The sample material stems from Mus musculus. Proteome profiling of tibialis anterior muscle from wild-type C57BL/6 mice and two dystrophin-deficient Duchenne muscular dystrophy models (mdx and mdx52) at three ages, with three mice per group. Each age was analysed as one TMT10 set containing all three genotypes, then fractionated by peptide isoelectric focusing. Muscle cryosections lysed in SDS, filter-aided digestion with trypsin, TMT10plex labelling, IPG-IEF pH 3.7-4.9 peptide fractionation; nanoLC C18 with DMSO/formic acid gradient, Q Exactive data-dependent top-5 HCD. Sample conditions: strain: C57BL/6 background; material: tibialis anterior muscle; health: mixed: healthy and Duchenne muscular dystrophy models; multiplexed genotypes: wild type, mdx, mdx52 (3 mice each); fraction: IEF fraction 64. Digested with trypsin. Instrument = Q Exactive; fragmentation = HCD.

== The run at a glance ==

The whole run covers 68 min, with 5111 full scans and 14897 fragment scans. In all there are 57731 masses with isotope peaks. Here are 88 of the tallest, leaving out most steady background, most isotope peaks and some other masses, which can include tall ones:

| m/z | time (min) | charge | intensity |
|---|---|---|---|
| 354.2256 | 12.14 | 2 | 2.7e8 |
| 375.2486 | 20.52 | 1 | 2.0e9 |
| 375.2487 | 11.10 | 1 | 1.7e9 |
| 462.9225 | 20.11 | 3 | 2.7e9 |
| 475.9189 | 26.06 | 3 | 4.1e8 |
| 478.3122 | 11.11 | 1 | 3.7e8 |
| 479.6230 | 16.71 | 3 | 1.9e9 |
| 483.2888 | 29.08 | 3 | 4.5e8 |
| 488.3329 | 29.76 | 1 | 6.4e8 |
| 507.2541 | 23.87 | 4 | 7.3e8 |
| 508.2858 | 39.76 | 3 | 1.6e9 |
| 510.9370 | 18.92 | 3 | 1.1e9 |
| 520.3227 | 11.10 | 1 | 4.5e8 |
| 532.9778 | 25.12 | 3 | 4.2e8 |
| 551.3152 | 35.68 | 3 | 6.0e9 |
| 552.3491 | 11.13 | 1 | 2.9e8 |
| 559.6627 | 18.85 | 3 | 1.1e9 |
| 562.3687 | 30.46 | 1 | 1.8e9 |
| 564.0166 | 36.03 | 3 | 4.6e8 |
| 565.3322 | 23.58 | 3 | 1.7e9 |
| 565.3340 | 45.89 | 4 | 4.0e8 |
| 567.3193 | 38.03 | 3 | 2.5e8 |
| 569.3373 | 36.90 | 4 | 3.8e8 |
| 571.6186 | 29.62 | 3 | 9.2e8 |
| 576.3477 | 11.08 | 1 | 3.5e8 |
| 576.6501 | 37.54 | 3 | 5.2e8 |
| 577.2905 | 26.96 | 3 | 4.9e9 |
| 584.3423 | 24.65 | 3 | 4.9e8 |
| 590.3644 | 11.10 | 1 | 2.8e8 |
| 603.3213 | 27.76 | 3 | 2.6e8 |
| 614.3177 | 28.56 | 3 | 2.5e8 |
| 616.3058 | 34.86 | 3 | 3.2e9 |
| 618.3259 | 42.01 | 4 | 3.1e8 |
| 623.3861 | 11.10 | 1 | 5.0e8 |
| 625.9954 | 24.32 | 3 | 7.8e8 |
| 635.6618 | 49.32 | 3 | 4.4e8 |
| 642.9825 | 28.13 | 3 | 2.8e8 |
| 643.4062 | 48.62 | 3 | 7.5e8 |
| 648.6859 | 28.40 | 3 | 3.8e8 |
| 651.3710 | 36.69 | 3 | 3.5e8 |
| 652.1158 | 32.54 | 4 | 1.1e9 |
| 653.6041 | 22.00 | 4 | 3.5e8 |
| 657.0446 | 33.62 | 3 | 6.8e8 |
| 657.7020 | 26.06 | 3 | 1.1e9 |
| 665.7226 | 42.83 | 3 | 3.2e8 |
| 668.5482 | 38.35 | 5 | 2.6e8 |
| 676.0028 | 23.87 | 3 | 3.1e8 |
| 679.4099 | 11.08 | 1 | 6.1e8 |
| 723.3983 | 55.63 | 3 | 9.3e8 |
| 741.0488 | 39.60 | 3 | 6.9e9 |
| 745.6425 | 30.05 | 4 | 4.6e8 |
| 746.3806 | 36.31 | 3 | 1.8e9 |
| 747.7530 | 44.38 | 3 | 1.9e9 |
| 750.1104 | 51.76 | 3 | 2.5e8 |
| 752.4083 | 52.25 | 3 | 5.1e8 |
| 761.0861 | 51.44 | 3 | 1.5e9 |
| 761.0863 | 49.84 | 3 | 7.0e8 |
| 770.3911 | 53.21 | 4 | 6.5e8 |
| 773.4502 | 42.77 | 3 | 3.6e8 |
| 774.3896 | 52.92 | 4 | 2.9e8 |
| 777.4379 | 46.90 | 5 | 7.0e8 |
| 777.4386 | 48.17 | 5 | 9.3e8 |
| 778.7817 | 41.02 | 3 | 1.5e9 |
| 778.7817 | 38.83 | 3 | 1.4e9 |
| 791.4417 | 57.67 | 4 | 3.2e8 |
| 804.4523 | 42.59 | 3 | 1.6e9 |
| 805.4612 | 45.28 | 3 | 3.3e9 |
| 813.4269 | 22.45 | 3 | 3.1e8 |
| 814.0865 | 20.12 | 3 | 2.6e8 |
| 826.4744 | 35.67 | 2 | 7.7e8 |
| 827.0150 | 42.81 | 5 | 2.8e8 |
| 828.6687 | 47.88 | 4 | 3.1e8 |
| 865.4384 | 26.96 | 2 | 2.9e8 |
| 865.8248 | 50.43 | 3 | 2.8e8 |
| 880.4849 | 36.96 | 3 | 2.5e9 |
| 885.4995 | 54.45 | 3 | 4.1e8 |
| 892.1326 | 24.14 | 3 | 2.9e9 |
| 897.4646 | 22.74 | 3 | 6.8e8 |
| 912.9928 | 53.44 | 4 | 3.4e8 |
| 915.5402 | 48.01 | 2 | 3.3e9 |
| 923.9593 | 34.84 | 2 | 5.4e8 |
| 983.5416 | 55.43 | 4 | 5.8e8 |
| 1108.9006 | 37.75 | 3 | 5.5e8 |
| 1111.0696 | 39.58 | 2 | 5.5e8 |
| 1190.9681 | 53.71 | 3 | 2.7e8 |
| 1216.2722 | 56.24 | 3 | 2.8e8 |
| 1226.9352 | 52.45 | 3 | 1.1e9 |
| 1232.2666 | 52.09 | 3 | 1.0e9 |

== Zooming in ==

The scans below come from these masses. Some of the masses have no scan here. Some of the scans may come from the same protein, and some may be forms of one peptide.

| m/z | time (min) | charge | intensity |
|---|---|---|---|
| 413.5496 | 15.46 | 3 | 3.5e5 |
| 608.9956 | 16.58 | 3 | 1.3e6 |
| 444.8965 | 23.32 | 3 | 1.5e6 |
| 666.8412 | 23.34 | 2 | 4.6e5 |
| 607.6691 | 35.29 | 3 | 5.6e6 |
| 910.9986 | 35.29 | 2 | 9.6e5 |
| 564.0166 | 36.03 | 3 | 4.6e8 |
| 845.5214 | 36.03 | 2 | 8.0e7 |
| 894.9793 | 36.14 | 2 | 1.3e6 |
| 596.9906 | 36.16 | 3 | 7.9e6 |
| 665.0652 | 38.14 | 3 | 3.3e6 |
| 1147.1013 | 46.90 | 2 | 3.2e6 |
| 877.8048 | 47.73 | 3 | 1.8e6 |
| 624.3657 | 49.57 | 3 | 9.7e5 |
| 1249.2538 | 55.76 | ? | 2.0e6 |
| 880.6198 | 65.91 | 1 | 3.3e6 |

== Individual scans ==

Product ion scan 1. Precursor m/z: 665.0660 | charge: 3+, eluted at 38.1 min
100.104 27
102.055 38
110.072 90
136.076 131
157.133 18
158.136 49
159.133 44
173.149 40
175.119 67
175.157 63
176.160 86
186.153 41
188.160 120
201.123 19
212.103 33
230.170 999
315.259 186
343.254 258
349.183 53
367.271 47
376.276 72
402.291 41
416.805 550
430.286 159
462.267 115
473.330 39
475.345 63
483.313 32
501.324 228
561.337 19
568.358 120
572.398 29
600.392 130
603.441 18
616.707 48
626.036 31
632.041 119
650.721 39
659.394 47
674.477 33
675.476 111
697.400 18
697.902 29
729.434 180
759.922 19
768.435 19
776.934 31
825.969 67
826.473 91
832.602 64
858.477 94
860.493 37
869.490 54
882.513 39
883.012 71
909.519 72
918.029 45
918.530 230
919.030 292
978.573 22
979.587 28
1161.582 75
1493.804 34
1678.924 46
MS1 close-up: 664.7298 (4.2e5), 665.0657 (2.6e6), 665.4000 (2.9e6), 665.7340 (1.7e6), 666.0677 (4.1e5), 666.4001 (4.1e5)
Putative peptide: (tmt)-LSAVEESTDK(tmt)K(tmt)V
Conf.: high
Source protein: Mixed lineage kinase domain-like protein (Mlkl, Q9D2Y4)
Marked peaks: y2 = 475.345 | y3 = 832.602 | y3²⁺ = 416.805 | y6²⁺ = 568.358 | y8²⁺ = 697.400 | y11²⁺ = 825.969 | b1 = 343.254 | b2 = 430.286 | b3 = 501.324 | b4 = 600.392 | b5 = 729.434 | b6 = 858.477 | b9 = 1161.582 | b10²⁺ = 759.922 | b3-H2O = 483.313 | a1 = 315.259 | a2 = 402.291 | a3 = 473.330 | a4 = 572.398 | parent-NH3³⁺ = 659.394 | imm. E = 102.055 | intact tag = 230.170 | y8²⁺ M+1 = 697.902 | y11²⁺ M+1 = 826.473

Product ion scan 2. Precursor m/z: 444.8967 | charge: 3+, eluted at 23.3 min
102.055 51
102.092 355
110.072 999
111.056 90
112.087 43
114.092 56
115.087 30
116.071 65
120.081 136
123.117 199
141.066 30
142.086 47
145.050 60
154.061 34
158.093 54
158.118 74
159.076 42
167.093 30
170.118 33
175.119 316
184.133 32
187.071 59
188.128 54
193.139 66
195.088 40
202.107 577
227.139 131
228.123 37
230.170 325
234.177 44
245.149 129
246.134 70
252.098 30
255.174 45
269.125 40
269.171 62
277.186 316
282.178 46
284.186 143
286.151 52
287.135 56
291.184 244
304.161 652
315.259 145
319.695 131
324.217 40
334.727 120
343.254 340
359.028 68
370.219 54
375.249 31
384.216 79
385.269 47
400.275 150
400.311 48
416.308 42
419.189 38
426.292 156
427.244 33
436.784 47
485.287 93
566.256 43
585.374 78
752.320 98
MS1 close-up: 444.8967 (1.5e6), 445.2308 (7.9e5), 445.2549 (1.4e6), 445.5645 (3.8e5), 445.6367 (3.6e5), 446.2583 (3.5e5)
Putative peptide: (tmt)-ITHGQ(deam)FDER
Conf.: high
Source protein: Creatine kinase S-type, mitochondrial (Ckmt2, Q6P8J7)
Marked peaks: y1 = 175.119 | y2 = 304.161 | y3 = 419.189 | y4 = 566.256 | y6 = 752.320 | b1 = 343.254 | b3²⁺ = 291.184 | b4²⁺ = 319.695 | b5²⁺ = 384.216 | y1-NH3 = 158.093 | y2-H2O = 286.151 | y2-NH3 = 287.135 | b2-H2O = 426.292 | b3-H2O²⁺ = 282.178 | a1 = 315.259 | a2 = 416.308 | GQ(deam)-CO internal = 159.076 | HG-CO internal = 167.093 | GQ(deam) internal = 187.071 | HG internal = 195.088 | imm. E = 102.055 | imm. H = 110.072 | imm. R-NH3 = 112.087 | imm. F = 120.081 | intact tag = 230.170

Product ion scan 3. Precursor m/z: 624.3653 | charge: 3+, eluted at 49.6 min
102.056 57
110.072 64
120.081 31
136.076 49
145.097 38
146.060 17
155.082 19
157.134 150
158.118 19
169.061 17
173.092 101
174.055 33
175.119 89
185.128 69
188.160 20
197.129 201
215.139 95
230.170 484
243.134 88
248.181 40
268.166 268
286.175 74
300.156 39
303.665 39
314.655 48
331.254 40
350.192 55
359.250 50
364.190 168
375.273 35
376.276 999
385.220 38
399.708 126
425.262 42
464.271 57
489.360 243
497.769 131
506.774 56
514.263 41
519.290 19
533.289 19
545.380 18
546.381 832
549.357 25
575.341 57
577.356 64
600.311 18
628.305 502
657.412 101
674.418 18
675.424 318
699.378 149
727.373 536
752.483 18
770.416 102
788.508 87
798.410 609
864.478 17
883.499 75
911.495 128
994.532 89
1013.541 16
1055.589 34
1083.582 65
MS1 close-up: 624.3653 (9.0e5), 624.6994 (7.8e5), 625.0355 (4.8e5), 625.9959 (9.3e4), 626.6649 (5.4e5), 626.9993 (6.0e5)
Putative peptide: REVENVAITALEGLK(tmt)
Conf.: high
Source protein: Creatine kinase S-type, mitochondrial (Ckmt2, Q6P8J7)
Marked peaks: y1 = 376.276 | y2 = 489.360 | y3 = 546.381 | y4 = 675.424 | y5 = 788.508 | b3 = 385.220 | b4 = 514.263 | b5 = 628.305 | b5²⁺ = 314.655 | b6 = 727.373 | b6²⁺ = 364.190 | b7 = 798.410 | b7²⁺ = 399.708 | b8 = 911.495 | b9²⁺ = 506.774 | b10 = 1083.582 | y1-NH3 = 359.250 | y4-H2O = 657.412 | b9-H2O = 994.532 | b9-H2O²⁺ = 497.769 | b10-H2O²⁺ = 533.289 | a5 = 600.311 | a6 = 699.378 | a7 = 770.416 | a8 = 883.499 | a10 = 1055.589 | TA-CO internal = 145.097 | TA-H2O internal = 155.082 | AI-CO internal = 157.134 | TA internal = 173.092 | AI internal = 185.128 | IT-H2O internal = 197.129 | IT internal = 215.139 | LE internal = 243.134 | AIT-H2O internal = 268.166 | AIT internal = 286.175 | LEG internal = 300.156 | imm. E = 102.056 | intact tag = 230.170

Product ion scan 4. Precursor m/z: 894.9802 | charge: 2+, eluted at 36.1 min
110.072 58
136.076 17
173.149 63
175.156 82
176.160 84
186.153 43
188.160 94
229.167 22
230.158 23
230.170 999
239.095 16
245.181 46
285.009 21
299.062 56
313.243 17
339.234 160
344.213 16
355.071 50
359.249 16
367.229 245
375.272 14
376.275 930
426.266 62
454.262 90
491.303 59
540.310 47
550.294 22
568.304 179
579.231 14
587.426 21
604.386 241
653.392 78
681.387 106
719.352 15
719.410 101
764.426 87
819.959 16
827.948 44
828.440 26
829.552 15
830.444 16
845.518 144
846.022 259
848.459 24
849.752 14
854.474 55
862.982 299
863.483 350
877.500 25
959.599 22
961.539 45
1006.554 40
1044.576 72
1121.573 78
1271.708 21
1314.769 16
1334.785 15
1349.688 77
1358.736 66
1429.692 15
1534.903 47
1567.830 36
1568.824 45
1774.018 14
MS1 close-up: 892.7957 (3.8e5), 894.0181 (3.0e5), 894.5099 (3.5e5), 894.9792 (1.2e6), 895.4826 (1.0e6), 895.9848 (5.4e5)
Putative peptide: (tmt)-HSNLM(ox)LEDLDK(tmt)
Conf.: high
Source protein: Band 4.1-like protein 2 (Epb41l2, O70318) (or a close relative)
Marked peaks: y1 = 376.275 | y2 = 491.303 | y3 = 604.386 | y4 = 719.410 | y5 = 848.459 | y6 = 961.539 | b1 = 367.229 | b2 = 454.262 | b3 = 568.304 | b4 = 681.387 | y1-NH3 = 359.249 | y5-H2O = 830.444 | y7-CH4SO = 1044.576 | y9-CH4SO = 1271.708 | y10-CH4SO = 1358.736 | b3-H2O = 550.294 | b5-CH4SO = 764.426 | b7-CH4SO = 1006.554 | b8-CH4SO = 1121.573 | b10-CH4SO = 1349.688 | a1 = 339.234 | a2 = 426.266 | a3 = 540.310 | a4 = 653.392 | parent-CH4SO²⁺ = 862.982 | imm. H = 110.072 | intact tag = 230.170 | parent-CH4SO²⁺ M+1 = 863.483

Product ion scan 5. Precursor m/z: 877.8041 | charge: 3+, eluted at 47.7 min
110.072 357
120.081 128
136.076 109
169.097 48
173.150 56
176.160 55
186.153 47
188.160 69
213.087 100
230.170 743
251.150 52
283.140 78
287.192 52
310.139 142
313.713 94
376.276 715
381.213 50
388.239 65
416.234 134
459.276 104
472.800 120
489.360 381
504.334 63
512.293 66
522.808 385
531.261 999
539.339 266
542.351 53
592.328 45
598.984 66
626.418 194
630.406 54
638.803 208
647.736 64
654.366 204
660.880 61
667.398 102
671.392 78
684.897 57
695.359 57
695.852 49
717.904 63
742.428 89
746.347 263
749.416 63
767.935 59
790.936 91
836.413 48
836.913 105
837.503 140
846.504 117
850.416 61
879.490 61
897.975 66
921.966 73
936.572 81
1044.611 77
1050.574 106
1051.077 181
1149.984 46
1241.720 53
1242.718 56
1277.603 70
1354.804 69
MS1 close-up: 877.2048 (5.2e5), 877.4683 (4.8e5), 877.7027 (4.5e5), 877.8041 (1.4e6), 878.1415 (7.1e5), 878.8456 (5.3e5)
Putative peptide: (tmt)-GEDPFRTEDLPANLGYHLK(tmt) picked at isotope +1
Conf.: high
Source protein: AMP deaminase 1 (Ampd1, Q3V1D3)
Marked peaks: y1 = 376.276 | y2 = 489.360 | y3 = 626.418 | y3²⁺ = 313.713 | y5 = 846.504 | y9 = 1241.720 | y10 = 1354.804 | y16²⁺ = 1050.574 | b1 = 287.192 | b2 = 416.234 | b3 = 531.261 | b9²⁺ = 638.803 | b13²⁺ = 836.413 | y12-H2O²⁺ = 790.936 | a2 = 388.239 | PA internal = 169.097 | DP internal = 213.087 | HL internal = 251.150 | PAN internal = 283.140 | PFRTED internal = 746.347 | imm. H = 110.072 | imm. F = 120.081 | imm. Y = 136.076 | intact tag = 230.170 | b13²⁺ M+1 = 836.913 | y16²⁺ M+1 = 1051.077 | y9 M+1 = 1242.718

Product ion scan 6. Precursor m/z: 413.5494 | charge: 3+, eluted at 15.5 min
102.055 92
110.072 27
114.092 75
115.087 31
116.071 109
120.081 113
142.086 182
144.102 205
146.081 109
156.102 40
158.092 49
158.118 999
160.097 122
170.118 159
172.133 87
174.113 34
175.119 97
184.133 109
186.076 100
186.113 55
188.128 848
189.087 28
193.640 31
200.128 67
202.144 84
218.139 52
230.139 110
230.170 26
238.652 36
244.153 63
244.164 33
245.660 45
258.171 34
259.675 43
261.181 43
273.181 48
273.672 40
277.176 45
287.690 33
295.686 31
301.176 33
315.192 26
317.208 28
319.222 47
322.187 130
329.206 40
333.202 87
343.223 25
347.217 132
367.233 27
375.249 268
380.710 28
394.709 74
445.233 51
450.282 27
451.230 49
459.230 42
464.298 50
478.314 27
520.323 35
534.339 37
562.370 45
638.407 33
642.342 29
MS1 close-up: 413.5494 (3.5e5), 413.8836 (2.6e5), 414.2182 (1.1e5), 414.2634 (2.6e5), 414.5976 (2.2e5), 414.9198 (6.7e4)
Putative peptide: (tmt)-RESGEEFR
Conf.: fairly high
Source protein: Alpha-2-macroglobulin receptor-associated protein (Lrpap1, P55302)
Marked peaks: y1 = 175.119 | y2 = 322.187 | y3 = 451.230 | b1²⁺ = 193.640 | b5²⁺ = 394.709 | b6²⁺ = 459.230 | y1-NH3 = 158.092 | b4-NH3 = 642.342 | imm. E = 102.055 | imm. F = 120.081 | intact tag = 230.170

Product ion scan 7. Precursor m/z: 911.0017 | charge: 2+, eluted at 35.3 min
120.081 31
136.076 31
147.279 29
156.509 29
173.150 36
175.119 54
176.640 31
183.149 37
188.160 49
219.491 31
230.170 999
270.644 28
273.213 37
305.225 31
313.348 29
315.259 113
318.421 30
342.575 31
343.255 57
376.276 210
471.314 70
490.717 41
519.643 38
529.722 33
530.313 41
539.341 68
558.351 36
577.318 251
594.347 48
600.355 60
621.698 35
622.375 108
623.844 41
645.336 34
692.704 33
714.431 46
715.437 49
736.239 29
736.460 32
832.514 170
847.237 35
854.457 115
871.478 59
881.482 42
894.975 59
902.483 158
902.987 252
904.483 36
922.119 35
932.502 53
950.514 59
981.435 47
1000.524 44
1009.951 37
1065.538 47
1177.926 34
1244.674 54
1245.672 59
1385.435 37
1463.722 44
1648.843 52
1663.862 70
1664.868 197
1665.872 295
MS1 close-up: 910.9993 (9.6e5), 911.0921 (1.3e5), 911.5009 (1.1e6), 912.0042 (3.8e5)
Putative peptide: (tmt)-IQERDELNW(diox)K(tmt)
Conf.: fairly high
Source protein: Alpha-2-macroglobulin receptor-associated protein (Lrpap1, P55302)
Marked peaks: y1 = 376.276 | y2 = 594.347 | y5 = 950.514 | y6 = 1065.538 | b1 = 343.255 | b2 = 471.314 | b3 = 600.355 | b5 = 871.478 | b6 = 1000.524 | y2-NH3 = 577.318 | y5-H2O = 932.502 | b5-NH3 = 854.457 | a1 = 315.259 | parent-NH3²⁺ = 902.483 | intact tag = 230.170 | parent-NH3²⁺ M+1 = 902.987

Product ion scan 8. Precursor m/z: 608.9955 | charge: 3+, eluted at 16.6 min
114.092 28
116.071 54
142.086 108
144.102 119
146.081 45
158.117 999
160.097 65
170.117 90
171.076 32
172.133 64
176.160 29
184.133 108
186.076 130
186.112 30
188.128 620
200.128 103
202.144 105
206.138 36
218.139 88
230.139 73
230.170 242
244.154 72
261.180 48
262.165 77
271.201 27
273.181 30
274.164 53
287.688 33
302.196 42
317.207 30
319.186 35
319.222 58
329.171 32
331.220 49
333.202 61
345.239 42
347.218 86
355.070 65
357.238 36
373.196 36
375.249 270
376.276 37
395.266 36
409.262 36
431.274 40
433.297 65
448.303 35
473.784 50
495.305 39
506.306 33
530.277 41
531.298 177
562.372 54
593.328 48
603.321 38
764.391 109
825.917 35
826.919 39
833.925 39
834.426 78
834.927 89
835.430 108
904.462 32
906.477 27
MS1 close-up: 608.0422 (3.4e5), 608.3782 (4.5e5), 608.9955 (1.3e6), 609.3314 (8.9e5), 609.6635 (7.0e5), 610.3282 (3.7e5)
Putative peptide: (tmt)-TK(tmt)EEN(deam)GNC(cam)GK(tmt)
Conf.: fairly high
Source protein: Protein arginine N-methyltransferase 9 (Prmt9, Q3U3W5)
Marked peaks: y1 = 376.276 | y2 = 433.297 | y3 = 593.328 | y5 = 764.391 | b1 = 331.220 | b3²⁺ = 409.262 | b4²⁺ = 473.784 | b5²⁺ = 531.298 | parent-NH3³⁺ = 603.321 | intact tag = 230.170

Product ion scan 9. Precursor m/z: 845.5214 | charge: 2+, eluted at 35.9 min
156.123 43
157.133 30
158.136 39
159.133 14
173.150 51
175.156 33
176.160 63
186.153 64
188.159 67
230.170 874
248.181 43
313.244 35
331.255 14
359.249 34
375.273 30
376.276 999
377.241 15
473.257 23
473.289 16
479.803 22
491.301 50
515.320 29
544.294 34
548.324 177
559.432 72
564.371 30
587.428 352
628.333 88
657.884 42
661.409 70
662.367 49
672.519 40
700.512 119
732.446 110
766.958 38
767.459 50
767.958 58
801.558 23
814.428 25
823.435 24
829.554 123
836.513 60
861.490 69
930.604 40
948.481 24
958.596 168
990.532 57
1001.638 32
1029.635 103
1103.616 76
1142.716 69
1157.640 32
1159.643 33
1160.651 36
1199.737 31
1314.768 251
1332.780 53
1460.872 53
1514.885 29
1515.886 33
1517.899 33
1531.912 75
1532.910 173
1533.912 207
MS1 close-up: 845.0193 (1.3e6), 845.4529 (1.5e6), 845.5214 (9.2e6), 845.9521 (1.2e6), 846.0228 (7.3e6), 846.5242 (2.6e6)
Putative peptide: (tmt)-K(tmt)LEEAERK(tmt)
Conf.: fairly high
Source protein: Max-interacting protein 1 (Mxi1, P50540)
Marked peaks: y1 = 376.276 | y3 = 661.409 | y4 = 732.446 | y5 = 861.490 | y6 = 990.532 | y7 = 1103.616 | b1 = 587.428 | b2 = 700.512 | b3 = 829.554 | b4 = 958.596 | b4²⁺ = 479.803 | b5 = 1029.635 | b5²⁺ = 515.320 | b7 = 1314.768 | b7²⁺ = 657.884 | y1-NH3 = 359.249 | a1 = 559.432 | a2 = 672.519 | a3 = 801.558 | a4 = 930.604 | a5 = 1001.638 | parent-H2O²⁺ = 836.513 | intact tag = 230.170

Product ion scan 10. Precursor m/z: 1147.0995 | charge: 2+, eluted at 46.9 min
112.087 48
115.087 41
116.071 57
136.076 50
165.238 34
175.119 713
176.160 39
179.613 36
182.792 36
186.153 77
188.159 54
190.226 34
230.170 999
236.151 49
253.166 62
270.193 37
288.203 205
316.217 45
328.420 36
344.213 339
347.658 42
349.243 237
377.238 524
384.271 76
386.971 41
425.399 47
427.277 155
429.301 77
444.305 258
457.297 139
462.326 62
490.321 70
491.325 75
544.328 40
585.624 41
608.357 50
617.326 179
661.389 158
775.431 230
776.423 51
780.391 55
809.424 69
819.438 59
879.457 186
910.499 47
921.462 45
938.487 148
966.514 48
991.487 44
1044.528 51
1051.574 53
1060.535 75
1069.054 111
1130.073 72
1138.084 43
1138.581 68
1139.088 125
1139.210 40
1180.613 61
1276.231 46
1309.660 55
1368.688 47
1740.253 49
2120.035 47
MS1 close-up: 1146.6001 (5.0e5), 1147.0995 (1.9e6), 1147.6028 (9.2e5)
Putative peptide: (tmt)-FLGNNYLEEGPVGNDIRR picked at isotope +1
Conf.: high
Source protein: AMP deaminase 1 (Ampd1, Q3V1D3)
Marked peaks: y1 = 175.119 | y3 = 444.305 | b1 = 377.238 | b2 = 490.321 | b4 = 661.389 | b5 = 775.431 | b6 = 938.487 | b7 = 1051.574 | b8 = 1180.613 | b9 = 1309.660 | y3-NH3 = 427.277 | y9-NH3 = 966.514 | b6-NH3 = 921.462 | a1 = 349.243 | a2 = 462.326 | a6 = 910.499 | parent-NH3²⁺ = 1138.084 | IR internal = 270.193 | imm. R-NH3 = 112.087 | imm. Y = 136.076 | intact tag = 230.170 | parent-NH3²⁺ M+1 = 1138.581 | parent-NH3²⁺ M+2 = 1139.088

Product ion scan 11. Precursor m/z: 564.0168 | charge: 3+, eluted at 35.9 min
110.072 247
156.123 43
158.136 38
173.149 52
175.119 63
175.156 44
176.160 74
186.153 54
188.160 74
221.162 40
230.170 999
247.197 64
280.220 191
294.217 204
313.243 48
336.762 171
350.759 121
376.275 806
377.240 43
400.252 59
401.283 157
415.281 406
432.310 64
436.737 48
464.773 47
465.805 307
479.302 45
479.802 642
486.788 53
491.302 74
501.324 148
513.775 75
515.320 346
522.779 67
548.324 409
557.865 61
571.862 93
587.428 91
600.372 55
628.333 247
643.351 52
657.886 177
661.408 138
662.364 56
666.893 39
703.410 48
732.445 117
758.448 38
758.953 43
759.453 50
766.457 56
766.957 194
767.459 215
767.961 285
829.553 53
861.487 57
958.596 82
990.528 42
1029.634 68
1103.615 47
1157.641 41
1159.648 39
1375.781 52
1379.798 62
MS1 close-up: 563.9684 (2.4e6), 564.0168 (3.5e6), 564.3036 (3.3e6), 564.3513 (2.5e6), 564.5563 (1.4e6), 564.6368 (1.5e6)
Same neutral mass as scan 9, at another charge and at about the same time. Recurring here: scan 9's b3, b4, b4²⁺, b5, b5²⁺, b7²⁺, y1 and y7.
Putative peptide: (tmt)-K(tmt)LEEAERK(tmt)
Conf.: fairly high
Source protein: Max-interacting protein 1 (Mxi1, P50540)
Marked peaks: y1 = 376.275 | y7 = 1103.615 | b1 = 587.428 | b1²⁺ = 294.217 | b2²⁺ = 350.759 | b3 = 829.553 | b3²⁺ = 415.281 | b4 = 958.596 | b4²⁺ = 479.802 | b5 = 1029.634 | b5²⁺ = 515.320 | b7²⁺ = 657.886 | intact tag = 230.170

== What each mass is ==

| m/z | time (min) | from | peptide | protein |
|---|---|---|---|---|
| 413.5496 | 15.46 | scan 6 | (tmt)-RESGEEFR | Lrpap1 |
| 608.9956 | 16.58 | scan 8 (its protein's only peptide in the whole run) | (tmt)-TK(tmt)EEN(deam)GNC(cam)GK(tmt) | Prmt9 (rests on one peptide) |
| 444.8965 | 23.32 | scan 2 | (tmt)-ITHGQ(deam)FDER | Ckmt2 |
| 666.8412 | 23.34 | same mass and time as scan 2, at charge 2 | (tmt)-ITHGQ(deam)FDER | Ckmt2 |
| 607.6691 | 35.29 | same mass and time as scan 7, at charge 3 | (tmt)-IQERDELNW(diox)K(tmt) | Lrpap1 |
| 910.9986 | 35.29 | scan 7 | (tmt)-IQERDELNW(diox)K(tmt) | Lrpap1 |
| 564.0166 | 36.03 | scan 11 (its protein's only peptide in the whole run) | (tmt)-K(tmt)LEEAERK(tmt) | Mxi1 (rests on one peptide) |
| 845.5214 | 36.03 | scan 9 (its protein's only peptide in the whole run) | (tmt)-K(tmt)LEEAERK(tmt) | Mxi1 (rests on one peptide) |
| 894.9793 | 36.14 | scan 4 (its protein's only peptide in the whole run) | (tmt)-HSNLM(ox)LEDLDK(tmt) | Epb41l2 (or a close relative) (rests on one peptide) |
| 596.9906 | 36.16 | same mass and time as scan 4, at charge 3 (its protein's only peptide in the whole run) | (tmt)-HSNLM(ox)LEDLDK(tmt) | Epb41l2 (or a close relative) (rests on one peptide) |
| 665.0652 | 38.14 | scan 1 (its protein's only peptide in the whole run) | (tmt)-LSAVEESTDK(tmt)K(tmt)V | Mlkl (rests on one peptide) |
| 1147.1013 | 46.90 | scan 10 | (tmt)-FLGNNYLEEGPVGNDIRR picked at isotope +1 | Ampd1 |
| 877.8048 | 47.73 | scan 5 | (tmt)-GEDPFRTEDLPANLGYHLK(tmt) picked at isotope +1 | Ampd1 |
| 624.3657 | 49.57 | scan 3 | REVENVAITALEGLK(tmt) | Ckmt2 |
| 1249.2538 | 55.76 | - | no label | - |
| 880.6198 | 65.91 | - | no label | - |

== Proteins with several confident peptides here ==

- Scans 2 and 3: 2 peptides of Creatine kinase S-type, mitochondrial (Ckmt2, Q6P8J7). These scans cover residues 150-158 and 186-200 of its 419 residues.
- Scans 5 and 10: 2 peptides of AMP deaminase 1 (Ampd1, Q3V1D3). These scans cover residues 189-207 and 698-715 of its 745 residues.
- Scans 6 and 7: 2 peptides of Alpha-2-macroglobulin receptor-associated protein (Lrpap1, P55302). These scans cover residues 51-58 and 88-97 of its 360 residues.